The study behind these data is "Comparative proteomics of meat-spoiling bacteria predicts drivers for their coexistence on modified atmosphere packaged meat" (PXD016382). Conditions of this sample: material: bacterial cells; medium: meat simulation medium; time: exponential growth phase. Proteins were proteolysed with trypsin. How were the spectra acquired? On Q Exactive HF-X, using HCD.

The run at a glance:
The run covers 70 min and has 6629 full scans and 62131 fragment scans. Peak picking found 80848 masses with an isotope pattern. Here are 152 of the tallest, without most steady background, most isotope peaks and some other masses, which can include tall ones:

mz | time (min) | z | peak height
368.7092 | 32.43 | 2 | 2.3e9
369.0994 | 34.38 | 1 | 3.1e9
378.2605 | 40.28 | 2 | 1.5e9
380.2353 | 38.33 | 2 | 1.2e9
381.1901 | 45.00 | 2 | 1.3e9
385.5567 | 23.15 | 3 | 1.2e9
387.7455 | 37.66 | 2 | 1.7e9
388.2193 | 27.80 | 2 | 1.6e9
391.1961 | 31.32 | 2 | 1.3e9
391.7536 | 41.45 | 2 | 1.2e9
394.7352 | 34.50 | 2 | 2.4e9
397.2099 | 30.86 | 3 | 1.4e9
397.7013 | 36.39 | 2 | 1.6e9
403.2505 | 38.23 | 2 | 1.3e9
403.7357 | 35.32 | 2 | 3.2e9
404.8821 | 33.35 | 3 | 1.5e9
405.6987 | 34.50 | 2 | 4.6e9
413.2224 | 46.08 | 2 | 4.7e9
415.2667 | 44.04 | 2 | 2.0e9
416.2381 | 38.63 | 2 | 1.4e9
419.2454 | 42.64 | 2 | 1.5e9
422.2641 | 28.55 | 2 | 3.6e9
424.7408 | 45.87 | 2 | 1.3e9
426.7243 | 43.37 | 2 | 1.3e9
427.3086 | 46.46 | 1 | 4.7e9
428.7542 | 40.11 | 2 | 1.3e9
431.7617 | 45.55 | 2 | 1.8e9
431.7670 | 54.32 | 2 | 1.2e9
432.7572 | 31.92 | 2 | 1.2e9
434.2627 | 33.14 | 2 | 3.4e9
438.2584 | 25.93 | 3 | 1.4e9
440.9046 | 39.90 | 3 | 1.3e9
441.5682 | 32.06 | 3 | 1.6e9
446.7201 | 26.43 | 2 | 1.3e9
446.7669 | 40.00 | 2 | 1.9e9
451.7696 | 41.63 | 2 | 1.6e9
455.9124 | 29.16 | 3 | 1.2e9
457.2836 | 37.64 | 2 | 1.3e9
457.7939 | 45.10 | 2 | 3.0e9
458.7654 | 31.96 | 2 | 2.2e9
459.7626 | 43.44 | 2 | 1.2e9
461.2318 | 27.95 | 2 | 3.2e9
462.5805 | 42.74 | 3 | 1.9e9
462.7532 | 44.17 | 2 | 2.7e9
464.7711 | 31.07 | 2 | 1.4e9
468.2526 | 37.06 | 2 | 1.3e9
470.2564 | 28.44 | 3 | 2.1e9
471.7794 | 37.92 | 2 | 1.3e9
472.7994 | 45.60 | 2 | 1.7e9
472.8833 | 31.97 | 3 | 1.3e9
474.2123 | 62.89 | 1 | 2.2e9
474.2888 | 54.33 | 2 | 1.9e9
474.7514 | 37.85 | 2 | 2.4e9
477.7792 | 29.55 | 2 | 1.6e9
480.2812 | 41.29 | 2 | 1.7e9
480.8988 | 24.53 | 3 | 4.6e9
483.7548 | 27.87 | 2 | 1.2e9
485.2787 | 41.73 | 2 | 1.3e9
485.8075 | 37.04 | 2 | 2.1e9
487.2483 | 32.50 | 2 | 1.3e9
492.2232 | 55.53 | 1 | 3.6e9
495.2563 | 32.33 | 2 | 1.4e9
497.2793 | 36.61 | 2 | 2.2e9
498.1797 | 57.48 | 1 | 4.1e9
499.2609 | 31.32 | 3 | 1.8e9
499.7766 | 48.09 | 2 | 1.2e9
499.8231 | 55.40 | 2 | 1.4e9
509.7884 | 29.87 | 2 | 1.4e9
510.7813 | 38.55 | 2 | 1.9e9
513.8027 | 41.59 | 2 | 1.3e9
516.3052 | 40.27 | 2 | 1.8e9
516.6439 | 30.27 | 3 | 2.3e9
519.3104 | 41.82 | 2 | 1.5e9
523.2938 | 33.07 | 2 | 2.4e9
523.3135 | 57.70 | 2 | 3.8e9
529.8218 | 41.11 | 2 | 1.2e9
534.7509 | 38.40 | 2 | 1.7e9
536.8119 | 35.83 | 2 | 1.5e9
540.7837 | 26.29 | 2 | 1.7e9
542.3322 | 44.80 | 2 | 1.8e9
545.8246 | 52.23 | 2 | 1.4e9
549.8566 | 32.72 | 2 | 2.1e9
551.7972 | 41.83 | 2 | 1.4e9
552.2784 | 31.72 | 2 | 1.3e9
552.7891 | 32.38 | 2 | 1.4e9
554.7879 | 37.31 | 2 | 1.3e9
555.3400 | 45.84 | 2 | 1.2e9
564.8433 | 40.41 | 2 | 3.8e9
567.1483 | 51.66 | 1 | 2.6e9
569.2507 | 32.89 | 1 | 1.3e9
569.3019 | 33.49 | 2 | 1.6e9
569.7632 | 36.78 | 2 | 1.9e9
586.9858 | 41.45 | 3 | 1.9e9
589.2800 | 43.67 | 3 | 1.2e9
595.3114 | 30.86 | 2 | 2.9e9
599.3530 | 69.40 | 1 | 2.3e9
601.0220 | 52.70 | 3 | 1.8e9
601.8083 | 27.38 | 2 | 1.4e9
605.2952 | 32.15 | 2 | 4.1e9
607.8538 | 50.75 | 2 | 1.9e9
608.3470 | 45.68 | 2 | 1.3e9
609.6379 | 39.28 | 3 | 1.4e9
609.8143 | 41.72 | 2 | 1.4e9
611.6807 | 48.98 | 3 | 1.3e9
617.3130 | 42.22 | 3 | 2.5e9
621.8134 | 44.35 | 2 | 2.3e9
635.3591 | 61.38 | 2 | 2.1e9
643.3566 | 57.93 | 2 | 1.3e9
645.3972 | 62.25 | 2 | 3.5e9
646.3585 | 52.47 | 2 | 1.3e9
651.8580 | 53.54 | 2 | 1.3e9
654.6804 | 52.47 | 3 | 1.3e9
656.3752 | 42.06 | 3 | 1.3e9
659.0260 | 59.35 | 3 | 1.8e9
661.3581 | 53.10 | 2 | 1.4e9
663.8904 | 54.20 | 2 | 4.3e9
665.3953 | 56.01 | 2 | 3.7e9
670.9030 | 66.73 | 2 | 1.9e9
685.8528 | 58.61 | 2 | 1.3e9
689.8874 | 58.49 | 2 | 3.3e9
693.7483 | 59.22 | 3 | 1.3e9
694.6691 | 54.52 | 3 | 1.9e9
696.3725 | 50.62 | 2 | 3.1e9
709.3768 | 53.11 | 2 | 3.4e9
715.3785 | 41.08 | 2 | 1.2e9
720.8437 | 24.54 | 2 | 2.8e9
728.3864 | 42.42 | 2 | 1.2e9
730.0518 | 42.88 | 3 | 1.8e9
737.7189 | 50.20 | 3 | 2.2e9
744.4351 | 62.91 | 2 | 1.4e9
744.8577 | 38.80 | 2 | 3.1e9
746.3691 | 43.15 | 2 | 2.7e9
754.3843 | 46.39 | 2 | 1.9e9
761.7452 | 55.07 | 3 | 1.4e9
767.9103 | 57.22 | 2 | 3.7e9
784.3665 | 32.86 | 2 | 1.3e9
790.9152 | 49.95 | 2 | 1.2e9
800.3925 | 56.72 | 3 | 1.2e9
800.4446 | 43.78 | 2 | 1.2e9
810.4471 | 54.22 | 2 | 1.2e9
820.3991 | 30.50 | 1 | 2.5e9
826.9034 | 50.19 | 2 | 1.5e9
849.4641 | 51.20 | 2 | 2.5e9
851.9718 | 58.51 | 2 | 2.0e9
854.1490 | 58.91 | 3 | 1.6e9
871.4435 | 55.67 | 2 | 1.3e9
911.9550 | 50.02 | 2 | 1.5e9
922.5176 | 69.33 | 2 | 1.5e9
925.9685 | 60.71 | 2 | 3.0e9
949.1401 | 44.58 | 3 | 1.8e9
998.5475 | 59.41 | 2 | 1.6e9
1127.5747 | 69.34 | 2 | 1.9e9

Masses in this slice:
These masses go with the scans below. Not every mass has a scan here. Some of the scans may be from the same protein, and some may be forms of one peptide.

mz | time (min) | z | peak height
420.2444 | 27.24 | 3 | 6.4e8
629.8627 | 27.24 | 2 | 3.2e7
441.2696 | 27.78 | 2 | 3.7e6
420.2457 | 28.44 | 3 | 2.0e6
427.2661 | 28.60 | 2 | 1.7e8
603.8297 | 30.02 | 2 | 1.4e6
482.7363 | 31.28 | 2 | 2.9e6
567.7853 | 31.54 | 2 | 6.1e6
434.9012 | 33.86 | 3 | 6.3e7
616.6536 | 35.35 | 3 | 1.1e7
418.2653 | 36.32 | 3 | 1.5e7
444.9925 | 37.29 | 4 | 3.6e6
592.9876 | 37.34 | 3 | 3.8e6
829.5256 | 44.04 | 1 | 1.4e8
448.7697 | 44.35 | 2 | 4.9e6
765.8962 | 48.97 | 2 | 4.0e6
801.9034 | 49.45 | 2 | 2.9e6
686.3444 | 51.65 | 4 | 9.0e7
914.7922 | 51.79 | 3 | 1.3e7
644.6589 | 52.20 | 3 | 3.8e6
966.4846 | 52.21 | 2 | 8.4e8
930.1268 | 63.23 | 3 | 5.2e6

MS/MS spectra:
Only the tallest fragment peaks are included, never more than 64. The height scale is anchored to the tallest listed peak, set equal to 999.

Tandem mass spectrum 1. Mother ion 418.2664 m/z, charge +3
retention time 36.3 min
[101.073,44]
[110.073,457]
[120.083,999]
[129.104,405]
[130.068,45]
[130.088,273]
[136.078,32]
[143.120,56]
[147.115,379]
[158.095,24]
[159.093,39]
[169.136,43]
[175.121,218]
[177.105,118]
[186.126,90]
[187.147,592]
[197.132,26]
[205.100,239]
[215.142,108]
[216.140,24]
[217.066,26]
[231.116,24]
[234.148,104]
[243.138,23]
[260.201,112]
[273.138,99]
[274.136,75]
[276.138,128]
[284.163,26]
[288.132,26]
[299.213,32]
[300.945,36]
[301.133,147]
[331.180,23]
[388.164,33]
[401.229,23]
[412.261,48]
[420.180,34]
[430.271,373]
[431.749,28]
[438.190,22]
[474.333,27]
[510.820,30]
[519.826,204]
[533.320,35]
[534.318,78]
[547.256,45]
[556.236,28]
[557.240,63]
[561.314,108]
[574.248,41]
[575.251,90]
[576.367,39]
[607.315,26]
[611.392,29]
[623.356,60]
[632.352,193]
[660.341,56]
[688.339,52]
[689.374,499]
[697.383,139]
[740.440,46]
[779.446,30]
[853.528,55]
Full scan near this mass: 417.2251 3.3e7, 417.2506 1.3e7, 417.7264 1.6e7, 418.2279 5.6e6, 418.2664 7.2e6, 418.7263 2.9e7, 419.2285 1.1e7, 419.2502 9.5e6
Interpreted peaks: 147.115 = y1 +K; 260.201 = y2 +I; 187.147 = y3++ +I; 474.333 = y4 +T; 611.392 = y5 +H; 740.440 = y6 +E; 853.528 = y7 +I; 519.826 = y9++ +GK; 576.367 = y10++ +L; 215.142 = b2 +TL; 779.446 = b7; 129.104 = y1-H2O; 130.088 = y1-NH3; 510.820 = y9-H2O++; 197.132 = b2-H2O; 431.749 = b8-H2O++; 412.261 = parent-H2O+++; 299.213 = internal LGK; 110.073 = H immonium
Candidates:
1. TLGKIEHTIIK (confidence 0.99)
Source protein: Uncharacterized protein (RAK27_00525, A0AAW9JUH6)
Probable second peptide in the scan: FGAMPVSK (2+, m/z 418.73): 205.100 = b2; 234.148 = y2; 276.138 = b3; 430.271 = y4; 561.314 = y5; 632.352 = y6; 689.374 = y7

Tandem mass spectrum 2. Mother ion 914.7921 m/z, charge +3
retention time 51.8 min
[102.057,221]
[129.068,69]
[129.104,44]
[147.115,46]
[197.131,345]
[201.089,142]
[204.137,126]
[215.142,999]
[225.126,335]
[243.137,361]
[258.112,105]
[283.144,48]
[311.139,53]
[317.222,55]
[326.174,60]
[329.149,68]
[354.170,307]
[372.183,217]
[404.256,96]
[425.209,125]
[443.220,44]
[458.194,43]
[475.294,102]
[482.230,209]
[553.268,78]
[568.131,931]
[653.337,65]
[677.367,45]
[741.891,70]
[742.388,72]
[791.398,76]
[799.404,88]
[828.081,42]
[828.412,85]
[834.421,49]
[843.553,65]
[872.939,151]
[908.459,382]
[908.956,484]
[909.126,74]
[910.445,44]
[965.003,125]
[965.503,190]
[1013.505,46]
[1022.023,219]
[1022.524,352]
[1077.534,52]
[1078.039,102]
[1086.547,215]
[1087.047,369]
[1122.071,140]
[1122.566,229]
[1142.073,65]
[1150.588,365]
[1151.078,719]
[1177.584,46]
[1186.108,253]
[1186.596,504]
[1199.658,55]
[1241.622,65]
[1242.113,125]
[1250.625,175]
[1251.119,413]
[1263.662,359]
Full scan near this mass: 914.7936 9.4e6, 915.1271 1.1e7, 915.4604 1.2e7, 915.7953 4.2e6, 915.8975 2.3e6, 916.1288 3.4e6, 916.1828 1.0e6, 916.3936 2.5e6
Interpreted peaks: 147.115 = y1 +K; 204.137 = y2 +G; 317.222 = y3 +I; 404.256 = y4 +S; 475.294 = y5 +A; 843.553 = y8 +RIV; 677.367 = y12++; 741.891 = y13++ +E; 799.404 = y14++ +D; 872.939 = y15++ +F; 908.459 = y16++ +A; 965.003 = y17++ +I; 1022.023 = y18++ +N; 1086.547 = y19++ +E; 1122.071 = y20++ +A; 1250.625 = y23++ +EAG; 243.137 = b2 +EI; 372.183 = b3 +E; 443.220 = b4 +A; 129.104 = y1-H2O; 1013.505 = y18-NH3++; 1077.534 = y19-H2O++; 1078.039 = y19-NH3++; 1142.073 = y21-NH3++; 1177.584 = y22-NH3++; 1241.622 = y23-H2O++; 1242.113 = y23-NH3++; 225.126 = b2-H2O; 354.170 = b3-H2O; 425.209 = b4-H2O; 482.230 = b5-H2O; 553.268 = b6-H2O; 102.057 = a1; 215.142 = a2; 129.068 = internal AG; 201.089 = internal EA; 258.112 = internal EAG; 329.149 = internal EAGA; 742.388 = y13++ 13C; 908.956 = y16++ 13C; 965.503 = y17++ 13C; 1022.524 = y18++ 13C; 1087.047 = y19++ 13C; 1122.566 = y20++ 13C; 1251.119 = y23++ 13C
Candidates:
1. EIEAGAENIAFDEHEEDRIVASIGK (confidence 0.99)
Source protein: Uncharacterized protein (RAK27_00525, A0AAW9JUH6)

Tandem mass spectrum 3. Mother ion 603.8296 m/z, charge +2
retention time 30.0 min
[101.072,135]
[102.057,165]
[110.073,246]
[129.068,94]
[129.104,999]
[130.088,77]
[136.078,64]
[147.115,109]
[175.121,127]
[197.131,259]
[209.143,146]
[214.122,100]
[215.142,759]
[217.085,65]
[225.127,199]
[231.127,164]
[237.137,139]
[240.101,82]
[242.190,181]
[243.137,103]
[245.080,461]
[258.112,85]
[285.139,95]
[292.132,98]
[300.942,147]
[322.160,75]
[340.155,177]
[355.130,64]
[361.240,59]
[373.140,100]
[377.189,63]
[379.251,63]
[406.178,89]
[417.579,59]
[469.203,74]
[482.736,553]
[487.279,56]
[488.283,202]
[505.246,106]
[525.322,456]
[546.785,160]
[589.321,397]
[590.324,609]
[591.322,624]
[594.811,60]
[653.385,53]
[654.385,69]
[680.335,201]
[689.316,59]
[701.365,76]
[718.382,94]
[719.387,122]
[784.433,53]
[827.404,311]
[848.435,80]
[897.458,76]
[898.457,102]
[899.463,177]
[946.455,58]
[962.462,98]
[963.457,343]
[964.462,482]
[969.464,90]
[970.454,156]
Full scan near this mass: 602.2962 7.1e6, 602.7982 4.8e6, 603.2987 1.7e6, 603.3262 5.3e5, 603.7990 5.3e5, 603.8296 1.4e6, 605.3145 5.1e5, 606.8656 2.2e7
Interpreted peaks: 147.115 = y1 +K; 680.335 = y5; 827.404 = y6 +F; 964.462 = y7 +H; 482.736 = y7++; 546.785 = y8++ +K; 242.190 = b2 +IK; 379.251 = b3 +H; 129.104 = y1-H2O; 130.088 = y1-NH3; 946.455 = y7-H2O; 361.240 = b3-H2O; 784.433 = b6-H2O; 594.811 = parent-NH3++; 101.072 = Q immonium; 102.057 = E immonium; 110.073 = H immonium
Candidates:
1. IKHFFEQEK isolated at M+1 (confidence 0.99)
Source protein: Uncharacterized protein (RAK27_00525, A0AAW9JUH6)

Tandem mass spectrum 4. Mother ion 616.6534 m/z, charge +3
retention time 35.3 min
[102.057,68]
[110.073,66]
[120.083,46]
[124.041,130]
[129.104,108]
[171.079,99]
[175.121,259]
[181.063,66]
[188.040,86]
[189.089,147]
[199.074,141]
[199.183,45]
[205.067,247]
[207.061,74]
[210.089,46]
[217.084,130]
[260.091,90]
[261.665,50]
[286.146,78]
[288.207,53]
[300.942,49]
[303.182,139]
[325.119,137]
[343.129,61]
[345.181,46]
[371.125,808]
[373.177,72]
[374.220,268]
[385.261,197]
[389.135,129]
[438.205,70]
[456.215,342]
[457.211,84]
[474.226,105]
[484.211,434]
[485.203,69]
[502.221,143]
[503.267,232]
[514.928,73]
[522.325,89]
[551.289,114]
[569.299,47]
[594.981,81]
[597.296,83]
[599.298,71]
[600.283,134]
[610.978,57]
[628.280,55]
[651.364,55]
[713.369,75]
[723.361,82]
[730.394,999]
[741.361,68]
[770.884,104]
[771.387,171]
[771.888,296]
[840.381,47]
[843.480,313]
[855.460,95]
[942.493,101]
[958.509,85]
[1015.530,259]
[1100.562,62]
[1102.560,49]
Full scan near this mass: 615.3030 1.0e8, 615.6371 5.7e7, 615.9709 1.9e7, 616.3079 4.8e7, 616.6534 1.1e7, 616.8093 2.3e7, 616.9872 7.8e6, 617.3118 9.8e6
Interpreted peaks: no ion series assigned
Candidates: not identified

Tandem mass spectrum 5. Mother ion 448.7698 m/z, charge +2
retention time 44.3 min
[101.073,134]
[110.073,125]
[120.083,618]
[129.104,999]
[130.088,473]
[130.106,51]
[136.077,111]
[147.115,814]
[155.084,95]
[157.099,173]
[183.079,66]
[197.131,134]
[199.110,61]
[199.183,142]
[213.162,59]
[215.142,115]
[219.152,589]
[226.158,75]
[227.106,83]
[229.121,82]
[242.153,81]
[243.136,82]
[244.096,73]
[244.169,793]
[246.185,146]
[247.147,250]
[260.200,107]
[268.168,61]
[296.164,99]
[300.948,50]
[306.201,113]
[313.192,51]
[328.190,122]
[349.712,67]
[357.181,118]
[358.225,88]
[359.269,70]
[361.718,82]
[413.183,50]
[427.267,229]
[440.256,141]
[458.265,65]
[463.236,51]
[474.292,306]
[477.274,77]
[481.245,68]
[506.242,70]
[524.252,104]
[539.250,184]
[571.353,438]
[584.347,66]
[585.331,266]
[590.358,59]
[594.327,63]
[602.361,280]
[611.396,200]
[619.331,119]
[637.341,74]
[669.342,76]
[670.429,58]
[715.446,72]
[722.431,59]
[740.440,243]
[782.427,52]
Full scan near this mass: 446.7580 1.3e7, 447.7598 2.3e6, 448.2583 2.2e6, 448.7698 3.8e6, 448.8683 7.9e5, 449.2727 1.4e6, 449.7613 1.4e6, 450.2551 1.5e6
Compared with scan 1, the neutral mass is about 356.25 Da lighter. The peaks in common include that scan's y1, y2, y5 and y6.
Interpreted peaks: 147.115 = y1 +K; 260.200 = y2 +I; 611.396 = y5 +HTI; 306.201 = y5++; 740.440 = y6 +E; 157.099 = b1 +[Carbamyl]-I; 524.252 = b4 +EHT; 637.341 = b5 +I; 130.088 = y1-NH3; 722.431 = y6-H2O; 361.718 = y6-H2O++; 506.242 = b4-H2O; 619.331 = b5-H2O; 129.104 = a1; 440.256 = parent-NH3++; 481.245 = internal EHTI; 110.073 = H immonium; 130.106 = a1 13C
Candidates:
1. [Carbamyl]-IEHTIIK (confidence 0.85)
Source protein: Uncharacterized protein (RAK27_00525, A0AAW9JUH6)

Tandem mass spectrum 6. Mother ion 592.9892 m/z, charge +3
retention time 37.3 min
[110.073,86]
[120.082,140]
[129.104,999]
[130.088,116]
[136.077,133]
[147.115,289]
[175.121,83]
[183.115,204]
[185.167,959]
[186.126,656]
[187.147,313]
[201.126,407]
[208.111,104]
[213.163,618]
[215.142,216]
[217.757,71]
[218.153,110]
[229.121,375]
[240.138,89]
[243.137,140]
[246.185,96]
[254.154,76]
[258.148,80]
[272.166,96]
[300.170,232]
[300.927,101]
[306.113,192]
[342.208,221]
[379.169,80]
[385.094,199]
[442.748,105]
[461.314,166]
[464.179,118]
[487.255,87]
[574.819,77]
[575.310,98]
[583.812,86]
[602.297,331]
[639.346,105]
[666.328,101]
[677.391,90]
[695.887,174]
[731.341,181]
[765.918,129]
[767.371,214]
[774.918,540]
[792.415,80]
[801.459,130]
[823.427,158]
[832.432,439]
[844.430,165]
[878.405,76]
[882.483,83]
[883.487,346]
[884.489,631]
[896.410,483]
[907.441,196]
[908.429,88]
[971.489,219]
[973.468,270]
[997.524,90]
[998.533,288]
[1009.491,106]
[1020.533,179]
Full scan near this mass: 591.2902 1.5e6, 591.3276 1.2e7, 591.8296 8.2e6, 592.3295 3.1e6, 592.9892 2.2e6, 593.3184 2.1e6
Interpreted peaks: 147.115 = y1 +K; 246.185 = y2 +V; 461.314 = y4 +SK; 677.391 = y6 +TD; 792.415 = y7 +D; 907.441 = y8 +D; 1020.533 = y9 +L; 574.819 = y10++ +K; 639.346 = y11++ +E; 695.887 = y12++ +L; 774.918 = y14++ +GT; 832.432 = y15++ +D; 229.121 = b2 +LD; 129.104 = y1-H2O; 130.088 = y1-NH3; 765.918 = y14-H2O++; 823.427 = y15-H2O++; 201.126 = a2; 258.148 = a3
Candidates:
1. LDGTLEKLDDTDSKVK (confidence 0.99)
Source protein: Uncharacterized protein (RAK27_00525, A0AAW9JUH6)

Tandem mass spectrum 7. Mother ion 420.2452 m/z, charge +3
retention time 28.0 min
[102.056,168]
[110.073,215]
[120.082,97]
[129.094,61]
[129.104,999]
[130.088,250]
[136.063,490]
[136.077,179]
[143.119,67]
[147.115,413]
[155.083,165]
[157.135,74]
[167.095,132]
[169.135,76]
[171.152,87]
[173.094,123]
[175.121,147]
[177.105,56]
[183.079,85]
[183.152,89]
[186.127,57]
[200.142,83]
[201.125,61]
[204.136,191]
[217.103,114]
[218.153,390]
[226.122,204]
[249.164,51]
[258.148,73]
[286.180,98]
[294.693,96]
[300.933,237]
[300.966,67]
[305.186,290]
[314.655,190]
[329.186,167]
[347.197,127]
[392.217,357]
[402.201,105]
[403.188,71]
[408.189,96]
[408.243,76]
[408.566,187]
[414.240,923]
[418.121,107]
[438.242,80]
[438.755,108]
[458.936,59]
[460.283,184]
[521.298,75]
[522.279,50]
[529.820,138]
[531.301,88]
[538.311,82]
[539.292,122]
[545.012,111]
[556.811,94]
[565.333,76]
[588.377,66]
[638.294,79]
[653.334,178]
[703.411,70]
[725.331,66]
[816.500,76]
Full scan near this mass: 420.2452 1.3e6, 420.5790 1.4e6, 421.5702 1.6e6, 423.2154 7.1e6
Interpreted peaks: 147.115 = y1 +K; 218.153 = y2 +A; 347.197 = y3 +E; 460.283 = y4 +L; 588.377 = y5 +K; 294.693 = y5++; 703.411 = y6 +D; 816.500 = y7 +L; 529.820 = y9++ +NK; 556.811 = b10++; 129.104 = y1-H2O; 130.088 = y1-NH3; 200.142 = y2-H2O; 201.125 = y2-NH3; 329.186 = y3-H2O; 286.180 = y5-NH3++; 183.079 = b2-H2O; 538.311 = b5-H2O; 539.292 = b5-NH3; 653.334 = b6-H2O; 102.056 = a1; 173.094 = a2; 414.240 = parent-H2O+++
Candidates:
1. EANKLDKLEAK (confidence 0.99)
Source protein: Uncharacterized protein (RAK27_00525, A0AAW9JUH6)

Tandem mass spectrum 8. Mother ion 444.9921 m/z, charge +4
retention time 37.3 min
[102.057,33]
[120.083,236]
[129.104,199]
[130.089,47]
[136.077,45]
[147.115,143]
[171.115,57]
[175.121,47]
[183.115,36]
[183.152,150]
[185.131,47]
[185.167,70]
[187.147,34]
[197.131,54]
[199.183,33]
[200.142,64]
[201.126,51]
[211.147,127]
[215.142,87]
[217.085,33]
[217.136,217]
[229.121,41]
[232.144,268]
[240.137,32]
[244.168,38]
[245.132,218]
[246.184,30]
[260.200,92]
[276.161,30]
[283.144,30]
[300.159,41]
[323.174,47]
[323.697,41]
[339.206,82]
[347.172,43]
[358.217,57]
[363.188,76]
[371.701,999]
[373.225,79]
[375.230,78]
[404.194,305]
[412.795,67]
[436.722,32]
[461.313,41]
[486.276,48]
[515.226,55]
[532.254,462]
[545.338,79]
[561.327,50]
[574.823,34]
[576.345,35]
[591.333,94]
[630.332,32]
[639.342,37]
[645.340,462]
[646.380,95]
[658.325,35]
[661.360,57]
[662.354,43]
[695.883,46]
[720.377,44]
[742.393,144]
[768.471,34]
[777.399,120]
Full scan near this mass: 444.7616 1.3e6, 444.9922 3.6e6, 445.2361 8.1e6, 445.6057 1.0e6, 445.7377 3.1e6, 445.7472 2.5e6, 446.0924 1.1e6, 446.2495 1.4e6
The same neutral mass as scan 6, in a different charge state and at about the same time. Recurring here: scan 6's b2, y1, y2, y4, y10++, y11++ and y12++.
Interpreted peaks: 147.115 = y1 +K; 246.184 = y2 +V; 461.313 = y4 +SK; 576.345 = y5 +D; 574.823 = y10++; 639.342 = y11++ +E; 695.883 = y12++ +L; 229.121 = b2 +LD; 129.104 = y1-H2O; 130.089 = y1-NH3; 630.332 = y11-H2O++; 201.126 = a2; 102.057 = E immonium
Candidates:
1. LDGTLEKLDDTDSKVK (confidence 0.90)
Source protein: Uncharacterized protein (RAK27_00525, A0AAW9JUH6)

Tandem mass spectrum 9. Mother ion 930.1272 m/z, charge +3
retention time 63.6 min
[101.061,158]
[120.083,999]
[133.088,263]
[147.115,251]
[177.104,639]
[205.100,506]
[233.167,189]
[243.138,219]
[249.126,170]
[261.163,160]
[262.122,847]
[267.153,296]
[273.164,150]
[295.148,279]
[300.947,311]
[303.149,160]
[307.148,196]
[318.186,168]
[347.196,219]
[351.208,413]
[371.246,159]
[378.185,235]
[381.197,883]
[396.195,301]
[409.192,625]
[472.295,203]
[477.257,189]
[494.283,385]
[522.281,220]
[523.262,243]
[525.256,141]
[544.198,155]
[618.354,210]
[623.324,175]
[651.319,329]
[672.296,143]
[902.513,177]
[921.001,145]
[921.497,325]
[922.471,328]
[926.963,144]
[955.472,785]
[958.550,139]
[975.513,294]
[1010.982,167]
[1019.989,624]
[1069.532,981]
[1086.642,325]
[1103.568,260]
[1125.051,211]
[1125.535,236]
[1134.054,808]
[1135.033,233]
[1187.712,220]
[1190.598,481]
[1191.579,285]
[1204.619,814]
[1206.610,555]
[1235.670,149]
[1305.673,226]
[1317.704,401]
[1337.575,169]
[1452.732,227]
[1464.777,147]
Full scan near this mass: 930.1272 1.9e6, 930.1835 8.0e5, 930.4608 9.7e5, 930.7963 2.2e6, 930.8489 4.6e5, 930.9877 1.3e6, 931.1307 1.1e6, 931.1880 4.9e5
Interpreted peaks: 147.115 = y1 +K; 351.208 = y3 +GF; 523.262 = y5 +GD; 922.471 = y9; 1069.532 = y10 +F; 1206.610 = y11 +H; 1305.673 = y12 +V; 1452.732 = y13 +F; 926.963 = y17++; 955.472 = y18++ +G; 1019.989 = y19++ +E; 1134.054 = y21++ +EV; 1190.598 = y22++ +I; 205.100 = b2 +GF; 262.122 = b3 +G; 409.192 = b4 +F; 522.281 = b5 +I; 651.319 = b6 +E; 1010.982 = y19-H2O++; 1125.535 = y21-NH3++; 1125.051 = b21-NH3++; 177.104 = a2; 381.197 = a4; 494.283 = a5; 623.324 = a6; 233.167 = internal FI-CO; 243.138 = internal IE; 261.163 = internal FI; 318.186 = internal GFI; 120.083 = F immonium
Candidates:
1. GFGFIEVEGGEDVFVHFSAIQGDGFK (confidence 0.99)
Source protein: Cold-shock protein (RAK27_15985, A0AAW9K8N3)
Probable second peptide in the scan: FFTFLTQDEISALAEK (2+, m/z 930.49): 295.148 = b2; 347.196 = y3; 396.195 = b3; 618.354 = y6; 975.513 = y9; 1103.568 = y10; 1204.619 = y11; 1317.704 = y12; 1464.777 = y13

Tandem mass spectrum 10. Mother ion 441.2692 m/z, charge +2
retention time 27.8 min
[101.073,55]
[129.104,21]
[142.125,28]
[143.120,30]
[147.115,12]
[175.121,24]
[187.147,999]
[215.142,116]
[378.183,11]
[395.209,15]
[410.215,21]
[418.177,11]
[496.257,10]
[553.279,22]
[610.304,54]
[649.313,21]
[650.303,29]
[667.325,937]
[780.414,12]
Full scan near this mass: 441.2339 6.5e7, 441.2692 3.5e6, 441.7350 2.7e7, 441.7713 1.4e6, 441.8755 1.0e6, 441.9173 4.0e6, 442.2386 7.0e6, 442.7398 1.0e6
Interpreted peaks: no ion series assigned
Candidates: no confident match

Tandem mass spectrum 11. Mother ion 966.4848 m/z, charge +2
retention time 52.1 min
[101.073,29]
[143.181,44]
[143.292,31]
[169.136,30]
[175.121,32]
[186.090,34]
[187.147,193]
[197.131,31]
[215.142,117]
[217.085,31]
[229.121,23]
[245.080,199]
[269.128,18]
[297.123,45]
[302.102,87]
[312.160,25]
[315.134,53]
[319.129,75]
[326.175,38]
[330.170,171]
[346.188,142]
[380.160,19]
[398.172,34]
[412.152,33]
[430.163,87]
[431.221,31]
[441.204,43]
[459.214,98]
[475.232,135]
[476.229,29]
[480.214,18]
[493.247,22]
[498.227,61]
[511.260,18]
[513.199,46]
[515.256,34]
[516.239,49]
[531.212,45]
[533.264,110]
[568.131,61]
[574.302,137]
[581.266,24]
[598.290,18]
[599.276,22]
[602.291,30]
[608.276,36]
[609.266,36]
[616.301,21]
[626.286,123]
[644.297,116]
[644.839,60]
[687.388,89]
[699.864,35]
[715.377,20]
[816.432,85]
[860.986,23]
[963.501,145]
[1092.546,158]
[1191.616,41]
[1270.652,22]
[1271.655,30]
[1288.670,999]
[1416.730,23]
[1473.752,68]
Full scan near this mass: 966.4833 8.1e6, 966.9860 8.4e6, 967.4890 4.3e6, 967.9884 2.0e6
Interpreted peaks: 175.121 = y1 +R; 346.188 = y3 +GN; 475.232 = y4 +E; 574.302 = y5 +V; 687.388 = y6 +I; 816.432 = y7 +E; 963.501 = y8 +F; 1092.546 = y9 +E; 1191.616 = y10 +V; 1288.670 = y11 +P; 644.839 = y11++; 1416.730 = y12 +Q; 1473.752 = y13 +G; 215.142 = b2 +TL; 330.170 = b3 +D; 459.214 = b4 +E; 516.239 = b5 +G; 644.297 = b6 +Q; 1270.652 = y11-H2O; 1271.655 = y11-NH3; 699.864 = y12-H2O++; 197.131 = b2-H2O; 312.160 = b3-H2O; 441.204 = b4-H2O; 498.227 = b5-H2O; 626.286 = b6-H2O; 187.147 = a2; 431.221 = a4; 616.301 = a6; 186.090 = internal GQ; 217.085 = internal DE-CO; 229.121 = internal LD; 245.080 = internal DE; 297.123 = internal EGQ-H2O; 302.102 = internal DEG; 315.134 = internal EGQ; 326.175 = internal PVE; 430.163 = internal DEGQ; 602.291 = internal PVEFE; 715.377 = internal PVEFEI; 101.073 = Q immonium
Candidates:
1. TLDEGQPVEFEIVEGNR (confidence 0.99)
Source protein: Cold-shock protein (RAK27_15985, A0AAW9K8N3)

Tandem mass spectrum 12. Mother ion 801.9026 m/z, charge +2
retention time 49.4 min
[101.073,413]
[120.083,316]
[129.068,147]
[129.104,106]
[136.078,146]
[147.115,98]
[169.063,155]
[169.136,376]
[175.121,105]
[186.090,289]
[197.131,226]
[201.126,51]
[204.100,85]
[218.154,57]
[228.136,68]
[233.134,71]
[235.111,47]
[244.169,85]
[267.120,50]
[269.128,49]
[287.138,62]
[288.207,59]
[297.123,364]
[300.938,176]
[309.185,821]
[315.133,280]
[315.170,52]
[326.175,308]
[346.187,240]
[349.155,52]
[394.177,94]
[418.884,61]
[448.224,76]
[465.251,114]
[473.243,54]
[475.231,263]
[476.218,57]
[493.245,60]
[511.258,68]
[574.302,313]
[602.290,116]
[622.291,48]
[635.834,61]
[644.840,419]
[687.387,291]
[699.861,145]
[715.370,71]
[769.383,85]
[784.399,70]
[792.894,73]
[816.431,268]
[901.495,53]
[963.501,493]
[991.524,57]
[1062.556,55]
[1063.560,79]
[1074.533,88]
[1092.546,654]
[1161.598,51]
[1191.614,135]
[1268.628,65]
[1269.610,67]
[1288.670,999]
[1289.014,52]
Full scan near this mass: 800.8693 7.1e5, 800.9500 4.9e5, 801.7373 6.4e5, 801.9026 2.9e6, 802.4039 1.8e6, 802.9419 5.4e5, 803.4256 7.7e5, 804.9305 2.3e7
Relative to scan 11, this peptide measures about 329.16 Da lighter. Recurring here: that scan's y5, y6, y7, y8, y9, y10, y11 and y11++. Shifted by that mass: that scan's b6 to 315.133 (b3 here).
Interpreted peaks: 175.121 = y1 +R; 346.187 = y3 +GN; 475.231 = y4 +E; 574.302 = y5 +V; 687.387 = y6 +I; 816.431 = y7 +E; 963.501 = y8 +F; 1092.546 = y9 +E; 1191.614 = y10 +V; 1288.670 = y11 +P; 644.840 = y11++; 315.133 = b3 +EGQ; 511.258 = b5 +PV; 1074.533 = y9-H2O; 635.834 = y11-H2O++; 699.861 = y12-H2O++; 169.063 = b2-H2O; 297.123 = b3-H2O; 394.177 = b4-H2O; 493.245 = b5-H2O; 622.291 = b6-H2O; 287.138 = a3; 792.894 = parent-H2O++; 169.136 = internal PV-CO; 186.090 = internal GQ; 197.131 = internal PV; 326.175 = internal PVE; 473.243 = internal PVEF; 602.290 = internal PVEFE; 715.370 = internal PVEFEI; 101.073 = Q immonium; 120.083 = F immonium
Candidates:
1. EGQPVEFEIVEGNR (confidence 0.99)
Source protein: Cold-shock protein (RAK27_15985, A0AAW9K8N3)

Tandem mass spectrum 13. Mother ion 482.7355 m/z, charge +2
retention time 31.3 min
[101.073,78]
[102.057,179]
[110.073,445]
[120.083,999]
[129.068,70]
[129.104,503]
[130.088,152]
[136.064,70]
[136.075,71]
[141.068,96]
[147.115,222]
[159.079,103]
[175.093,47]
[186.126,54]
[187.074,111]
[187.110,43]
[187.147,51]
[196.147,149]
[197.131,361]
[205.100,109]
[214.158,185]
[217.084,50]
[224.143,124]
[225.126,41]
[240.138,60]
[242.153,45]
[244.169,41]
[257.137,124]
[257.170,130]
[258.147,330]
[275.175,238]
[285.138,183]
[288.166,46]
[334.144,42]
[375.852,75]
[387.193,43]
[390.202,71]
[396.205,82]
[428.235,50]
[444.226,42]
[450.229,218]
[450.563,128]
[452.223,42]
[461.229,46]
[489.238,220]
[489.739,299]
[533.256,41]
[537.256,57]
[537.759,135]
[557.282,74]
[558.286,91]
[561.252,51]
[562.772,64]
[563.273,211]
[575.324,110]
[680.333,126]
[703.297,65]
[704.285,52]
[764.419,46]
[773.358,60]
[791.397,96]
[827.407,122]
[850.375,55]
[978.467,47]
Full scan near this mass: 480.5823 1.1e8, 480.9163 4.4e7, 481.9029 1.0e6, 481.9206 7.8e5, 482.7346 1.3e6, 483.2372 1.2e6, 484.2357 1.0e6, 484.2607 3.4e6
Interpreted peaks: 147.115 = y1 +K; 680.333 = y5; 827.407 = y6 +F; 285.138 = b2 +HF; 561.252 = b4 +FE; 129.104 = y1-H2O; 130.088 = y1-NH3; 258.147 = y2-H2O; 387.193 = y3-NH3; 533.256 = a4; 101.073 = Q immonium; 102.057 = E immonium; 110.073 = H immonium; 120.083 = F immonium
Candidates:
1. HFFEQEK (confidence 0.99)
Source protein: Uncharacterized protein (RAK27_00525, A0AAW9JUH6)

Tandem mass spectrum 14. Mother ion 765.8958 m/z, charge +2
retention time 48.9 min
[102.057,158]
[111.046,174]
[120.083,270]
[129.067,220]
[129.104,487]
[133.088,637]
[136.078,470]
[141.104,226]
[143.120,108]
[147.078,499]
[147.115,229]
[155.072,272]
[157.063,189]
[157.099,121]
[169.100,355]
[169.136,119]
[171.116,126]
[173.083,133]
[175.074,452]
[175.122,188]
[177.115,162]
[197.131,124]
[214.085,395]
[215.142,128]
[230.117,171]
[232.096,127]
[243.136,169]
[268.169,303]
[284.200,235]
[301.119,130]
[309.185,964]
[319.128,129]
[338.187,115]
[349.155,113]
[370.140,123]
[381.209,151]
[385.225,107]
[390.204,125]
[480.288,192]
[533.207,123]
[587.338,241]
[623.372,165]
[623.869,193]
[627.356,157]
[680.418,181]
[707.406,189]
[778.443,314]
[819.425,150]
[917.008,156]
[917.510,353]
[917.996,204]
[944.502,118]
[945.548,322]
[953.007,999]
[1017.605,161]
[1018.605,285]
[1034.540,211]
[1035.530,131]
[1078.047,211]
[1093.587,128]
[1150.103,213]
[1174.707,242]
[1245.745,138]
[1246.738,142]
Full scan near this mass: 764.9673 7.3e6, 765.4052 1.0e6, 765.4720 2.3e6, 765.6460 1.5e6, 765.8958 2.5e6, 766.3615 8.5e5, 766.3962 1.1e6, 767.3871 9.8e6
Interpreted peaks: no ion series assigned
Candidates: no reliable match

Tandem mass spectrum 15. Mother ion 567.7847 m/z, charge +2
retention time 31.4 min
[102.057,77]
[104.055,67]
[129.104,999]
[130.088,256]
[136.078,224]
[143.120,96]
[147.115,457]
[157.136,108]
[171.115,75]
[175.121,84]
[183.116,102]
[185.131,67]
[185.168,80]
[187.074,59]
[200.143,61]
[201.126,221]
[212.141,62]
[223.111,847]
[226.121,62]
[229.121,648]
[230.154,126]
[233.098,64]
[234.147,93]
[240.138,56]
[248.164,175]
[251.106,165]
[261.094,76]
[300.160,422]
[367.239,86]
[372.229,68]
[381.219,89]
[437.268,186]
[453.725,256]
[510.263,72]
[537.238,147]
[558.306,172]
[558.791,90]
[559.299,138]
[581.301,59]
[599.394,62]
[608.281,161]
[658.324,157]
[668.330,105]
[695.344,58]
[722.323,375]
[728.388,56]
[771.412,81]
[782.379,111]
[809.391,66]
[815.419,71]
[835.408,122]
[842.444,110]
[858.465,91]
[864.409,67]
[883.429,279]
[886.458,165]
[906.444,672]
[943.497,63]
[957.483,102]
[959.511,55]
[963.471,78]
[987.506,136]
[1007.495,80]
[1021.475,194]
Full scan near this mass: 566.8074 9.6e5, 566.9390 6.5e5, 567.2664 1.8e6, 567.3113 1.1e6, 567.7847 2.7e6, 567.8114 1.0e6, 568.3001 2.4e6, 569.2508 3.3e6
Interpreted peaks: 147.115 = y1 +K; 537.238 = y4 +NM[Oxidation]E; 608.281 = y5 +A; 722.323 = y6 +N; 835.408 = y7 +L; 906.444 = y8 +A; 453.725 = y8++; 1021.475 = y9 +D; 229.121 = b2 +ID; 300.160 = b3 +A; 129.104 = y1-H2O; 130.088 = y1-NH3; 658.324 = y6-CH4SO; 771.412 = y7-CH4SO; 842.444 = y8-CH4SO; 510.263 = b5-NH3; 581.301 = b6-NH3; 695.344 = b7-NH3; 201.126 = a2; 102.057 = E immonium; 104.055 = M immonium
Candidates:
1. IDALNANM[Oxidation]EK (confidence 0.99)
Source protein: Tetratricopeptide repeat protein (RAK27_18480, A0AAW9K4B7)

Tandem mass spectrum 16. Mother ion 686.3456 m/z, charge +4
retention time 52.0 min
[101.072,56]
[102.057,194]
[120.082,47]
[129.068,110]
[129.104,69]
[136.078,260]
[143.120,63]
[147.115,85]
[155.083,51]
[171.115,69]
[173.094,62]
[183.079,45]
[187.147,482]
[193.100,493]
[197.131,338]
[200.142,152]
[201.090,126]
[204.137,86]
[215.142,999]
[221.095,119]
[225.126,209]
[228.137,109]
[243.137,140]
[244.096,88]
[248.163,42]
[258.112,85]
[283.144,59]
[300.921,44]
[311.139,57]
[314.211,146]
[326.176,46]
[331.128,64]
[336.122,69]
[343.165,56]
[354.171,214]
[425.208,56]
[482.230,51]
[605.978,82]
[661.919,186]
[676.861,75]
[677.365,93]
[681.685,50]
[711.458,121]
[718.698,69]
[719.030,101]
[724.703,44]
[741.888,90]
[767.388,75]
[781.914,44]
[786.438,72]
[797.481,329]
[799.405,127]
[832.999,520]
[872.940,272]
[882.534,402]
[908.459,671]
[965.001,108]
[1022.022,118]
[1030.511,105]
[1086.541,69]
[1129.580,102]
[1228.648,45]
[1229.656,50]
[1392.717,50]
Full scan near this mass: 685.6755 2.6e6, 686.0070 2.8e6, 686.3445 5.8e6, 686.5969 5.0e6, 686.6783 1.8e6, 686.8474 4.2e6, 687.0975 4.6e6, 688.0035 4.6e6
The same neutral mass as scan 2, at another charge and at about the same time. Recurring here: scan 2's y12++, y13++, y14++, y15++, y16++, y17++, y18++ and y19++.
Interpreted peaks: 147.115 = y1 +K; 204.137 = y2 +G; 677.365 = y12++; 741.888 = y13++ +E; 799.405 = y14++ +D; 872.940 = y15++ +F; 908.459 = y16++ +A; 605.978 = y16+++; 965.001 = y17++ +I; 1022.022 = y18++ +N; 681.685 = y18+++; 1086.541 = y19++ +E; 724.703 = y19+++; 767.388 = y21+++ +GA; 243.137 = b2 +EI; 129.104 = y1-H2O; 225.126 = b2-H2O; 354.171 = b3-H2O; 425.208 = b4-H2O; 482.230 = b5-H2O; 102.057 = a1; 215.142 = a2; 101.072 = internal AG-CO; 129.068 = internal AG; 143.120 = internal VA-CO; 171.115 = internal VA; 173.094 = internal EA-CO; 183.079 = internal EA-H2O; 200.142 = internal NI-CO; 201.090 = internal EA; 228.137 = internal NI; 244.096 = internal EN; 258.112 = internal EAG; 120.082 = F immonium
Candidates:
1. EIEAGAENIAFDEHEEDRIVASIGK (confidence 0.99)
Source protein: Uncharacterized protein (RAK27_00525, A0AAW9JUH6)

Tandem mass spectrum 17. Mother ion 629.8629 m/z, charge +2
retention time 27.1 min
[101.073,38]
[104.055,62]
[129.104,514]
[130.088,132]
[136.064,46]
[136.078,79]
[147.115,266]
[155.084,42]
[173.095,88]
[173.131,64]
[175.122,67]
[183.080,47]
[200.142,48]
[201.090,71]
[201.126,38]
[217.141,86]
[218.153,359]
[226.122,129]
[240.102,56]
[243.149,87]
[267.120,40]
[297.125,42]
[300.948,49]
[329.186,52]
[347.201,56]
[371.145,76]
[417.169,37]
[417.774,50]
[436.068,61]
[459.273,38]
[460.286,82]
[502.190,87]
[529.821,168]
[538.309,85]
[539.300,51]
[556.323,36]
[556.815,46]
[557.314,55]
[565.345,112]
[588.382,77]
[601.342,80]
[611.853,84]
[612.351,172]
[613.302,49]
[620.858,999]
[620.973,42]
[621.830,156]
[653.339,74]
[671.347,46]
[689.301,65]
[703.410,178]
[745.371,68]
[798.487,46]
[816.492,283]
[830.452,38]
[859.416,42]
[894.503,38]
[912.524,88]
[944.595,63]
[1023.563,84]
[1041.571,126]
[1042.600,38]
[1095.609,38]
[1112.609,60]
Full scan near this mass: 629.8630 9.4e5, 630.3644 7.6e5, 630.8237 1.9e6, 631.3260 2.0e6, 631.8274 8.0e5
Same neutral mass as scan 7, in a different charge state. The peaks in common include scan 7's y1, y2, y3, y4, y5, y6, y7 and y9++.
Interpreted peaks: 147.115 = y1 +K; 218.153 = y2 +A; 347.201 = y3 +E; 460.286 = y4 +L; 588.382 = y5 +K; 703.410 = y6 +D; 816.492 = y7 +L; 944.595 = y8 +K; 529.821 = y9++ +N; 565.345 = y10++ +A; 201.090 = b2 +EA; 556.323 = b5 +NKL; 671.347 = b6 +D; 912.524 = b8 +KL; 1041.571 = b9 +E; 1112.609 = b10 +A; 556.815 = b10++; 129.104 = y1-H2O; 130.088 = y1-NH3; 200.142 = y2-H2O; 201.126 = y2-NH3; 329.186 = y3-H2O; 798.487 = y7-H2O; 183.080 = b2-H2O; 297.125 = b3-H2O; 538.309 = b5-H2O; 653.339 = b6-H2O; 1023.563 = b9-H2O; 173.095 = a2; 620.858 = parent-H2O++; 243.149 = internal NK; 557.314 = b10++ 13C
Candidates:
1. EANKLDKLEAK (confidence 0.99)
Source protein: Uncharacterized protein (RAK27_00525, A0AAW9JUH6)

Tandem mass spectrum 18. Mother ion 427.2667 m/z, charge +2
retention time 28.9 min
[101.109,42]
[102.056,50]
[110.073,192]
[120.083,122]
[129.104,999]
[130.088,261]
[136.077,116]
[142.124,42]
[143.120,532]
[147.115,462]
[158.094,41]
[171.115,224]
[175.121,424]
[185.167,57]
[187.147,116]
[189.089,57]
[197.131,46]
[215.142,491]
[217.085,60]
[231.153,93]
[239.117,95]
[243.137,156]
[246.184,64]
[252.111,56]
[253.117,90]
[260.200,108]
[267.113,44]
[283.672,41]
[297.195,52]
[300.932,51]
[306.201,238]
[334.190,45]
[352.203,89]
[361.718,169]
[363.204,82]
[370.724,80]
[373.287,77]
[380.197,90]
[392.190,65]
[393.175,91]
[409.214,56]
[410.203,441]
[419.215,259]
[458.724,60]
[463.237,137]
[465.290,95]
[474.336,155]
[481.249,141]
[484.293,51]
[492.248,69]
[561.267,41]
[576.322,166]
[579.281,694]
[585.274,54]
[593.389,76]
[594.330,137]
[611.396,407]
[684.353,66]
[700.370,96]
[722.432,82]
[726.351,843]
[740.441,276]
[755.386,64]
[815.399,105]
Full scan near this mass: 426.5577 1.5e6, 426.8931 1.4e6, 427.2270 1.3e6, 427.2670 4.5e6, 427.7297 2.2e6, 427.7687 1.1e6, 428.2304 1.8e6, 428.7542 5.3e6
Compared with scan 5, the neutral mass is about 43.01 Da lighter. Recurring here: scan 5's y1, y2, y5, y5++ and y6. Shifted by that mass: that scan's b4 to 481.249, b5 to 594.330.
Interpreted peaks: 147.115 = y1 +K; 260.200 = y2 +I; 373.287 = y3 +I; 474.336 = y4 +T; 611.396 = y5 +H; 306.201 = y5++; 740.441 = y6 +E; 370.724 = y6++; 243.137 = b2 +IE; 380.197 = b3 +H; 481.249 = b4 +T; 594.330 = b5 +I; 129.104 = y1-H2O; 130.088 = y1-NH3; 593.389 = y5-H2O; 297.195 = y5-H2O++; 722.432 = y6-H2O; 361.718 = y6-H2O++; 463.237 = b4-H2O; 576.322 = b5-H2O; 215.142 = a2; 352.203 = a3; 465.290 = internal HTII; 101.109 = K immonium; 102.056 = E immonium; 110.073 = H immonium
Candidates:
1. IEHTIIK (confidence 0.99)
Source protein: Uncharacterized protein (RAK27_00525, A0AAW9JUH6)

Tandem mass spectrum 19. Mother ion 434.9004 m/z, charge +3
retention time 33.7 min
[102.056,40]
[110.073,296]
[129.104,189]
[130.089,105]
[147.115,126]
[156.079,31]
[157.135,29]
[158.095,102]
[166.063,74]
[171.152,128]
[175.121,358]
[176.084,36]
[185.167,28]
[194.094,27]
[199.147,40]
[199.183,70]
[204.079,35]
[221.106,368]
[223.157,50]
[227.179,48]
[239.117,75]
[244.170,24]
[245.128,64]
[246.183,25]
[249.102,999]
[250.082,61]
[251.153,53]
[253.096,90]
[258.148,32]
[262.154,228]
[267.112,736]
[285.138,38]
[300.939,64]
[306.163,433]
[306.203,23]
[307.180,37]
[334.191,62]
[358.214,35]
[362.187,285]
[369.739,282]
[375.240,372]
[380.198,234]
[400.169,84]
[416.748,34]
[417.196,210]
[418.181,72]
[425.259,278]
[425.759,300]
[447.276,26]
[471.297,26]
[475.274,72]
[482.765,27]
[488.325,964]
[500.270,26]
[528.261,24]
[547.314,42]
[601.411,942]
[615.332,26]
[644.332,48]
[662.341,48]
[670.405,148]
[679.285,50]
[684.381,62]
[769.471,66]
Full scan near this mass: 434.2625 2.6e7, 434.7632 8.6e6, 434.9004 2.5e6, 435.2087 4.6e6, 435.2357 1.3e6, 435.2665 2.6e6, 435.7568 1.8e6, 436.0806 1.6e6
Interpreted peaks: 147.115 = y1 +K; 547.314 = y5; 662.341 = y6 +D; 285.138 = b2 +HF; 400.169 = b3 +D; 528.261 = b4 +K; 129.104 = y1-H2O; 130.089 = y1-NH3; 258.148 = y2-H2O; 644.332 = y6-H2O; 500.270 = a4; 102.056 = E immonium; 110.073 = H immonium
Candidates:
1. HFDKLDGTLEK (confidence 0.90)
Source protein: Uncharacterized protein (RAK27_00525, A0AAW9JUH6)
Probable second peptide in the scan: EHILLSR (2+, m/z 434.26): 175.121 = y1; 262.154 = y2; 267.112 = b2; 375.240 = y3; 380.198 = b3; 488.325 = y4; 601.411 = y5

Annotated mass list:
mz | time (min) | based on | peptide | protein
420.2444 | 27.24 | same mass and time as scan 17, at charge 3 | EANKLDKLEAK | Uncharacterized protein (A0AAW9JUH6)
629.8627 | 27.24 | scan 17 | EANKLDKLEAK | Uncharacterized protein (A0AAW9JUH6)
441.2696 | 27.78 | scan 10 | unlabelled | -
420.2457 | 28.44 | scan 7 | EANKLDKLEAK | Uncharacterized protein (A0AAW9JUH6)
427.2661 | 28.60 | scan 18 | IEHTIIK | Uncharacterized protein (A0AAW9JUH6)
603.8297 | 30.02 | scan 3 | IKHFFEQEK isolated at M+1 | Uncharacterized protein (A0AAW9JUH6)
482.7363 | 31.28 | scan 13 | HFFEQEK | Uncharacterized protein (A0AAW9JUH6)
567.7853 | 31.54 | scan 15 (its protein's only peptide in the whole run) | IDALNANM[Oxidation]EK | Tetratricopeptide repeat protein (A0AAW9K4B7) (rests on one peptide)
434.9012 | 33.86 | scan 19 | HFDKLDGTLEK | Uncharacterized protein (A0AAW9JUH6)
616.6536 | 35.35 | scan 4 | unlabelled | -
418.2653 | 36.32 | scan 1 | TLGKIEHTIIK | Uncharacterized protein (A0AAW9JUH6)
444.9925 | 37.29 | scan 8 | LDGTLEKLDDTDSKVK | Uncharacterized protein (A0AAW9JUH6)
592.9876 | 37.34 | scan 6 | LDGTLEKLDDTDSKVK | Uncharacterized protein (A0AAW9JUH6)
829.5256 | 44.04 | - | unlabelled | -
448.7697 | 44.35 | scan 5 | [Carbamyl]-IEHTIIK | Uncharacterized protein (A0AAW9JUH6)
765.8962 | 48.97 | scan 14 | unlabelled | -
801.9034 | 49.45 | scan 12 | EGQPVEFEIVEGNR | Cold-shock protein (A0AAW9K8N3)
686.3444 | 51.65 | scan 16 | EIEAGAENIAFDEHEEDRIVASIGK | Uncharacterized protein (A0AAW9JUH6)
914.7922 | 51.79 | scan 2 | EIEAGAENIAFDEHEEDRIVASIGK | Uncharacterized protein (A0AAW9JUH6)
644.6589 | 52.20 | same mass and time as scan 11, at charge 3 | TLDEGQPVEFEIVEGNR | Cold-shock protein (A0AAW9K8N3)
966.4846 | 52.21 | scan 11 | TLDEGQPVEFEIVEGNR | Cold-shock protein (A0AAW9K8N3)
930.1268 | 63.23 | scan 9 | GFGFIEVEGGEDVFVHFSAIQGDGFK | Cold-shock protein (A0AAW9K8N3)

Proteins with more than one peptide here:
- Scans 1, 2, 3, 5, 6, 7, 8, 13, 16, 17, 18 and 19: 8 peptides of Uncharacterized protein (RAK27_00525, A0AAW9JUH6). These scans cover residues 11-21, 36-44 and 55-110 of its 144 residues.
- Scans 9, 11 and 12: 3 peptides of Cold-shock protein (RAK27_15985, A0AAW9K8N3). These scans cover residues 14-56 of its 66 residues.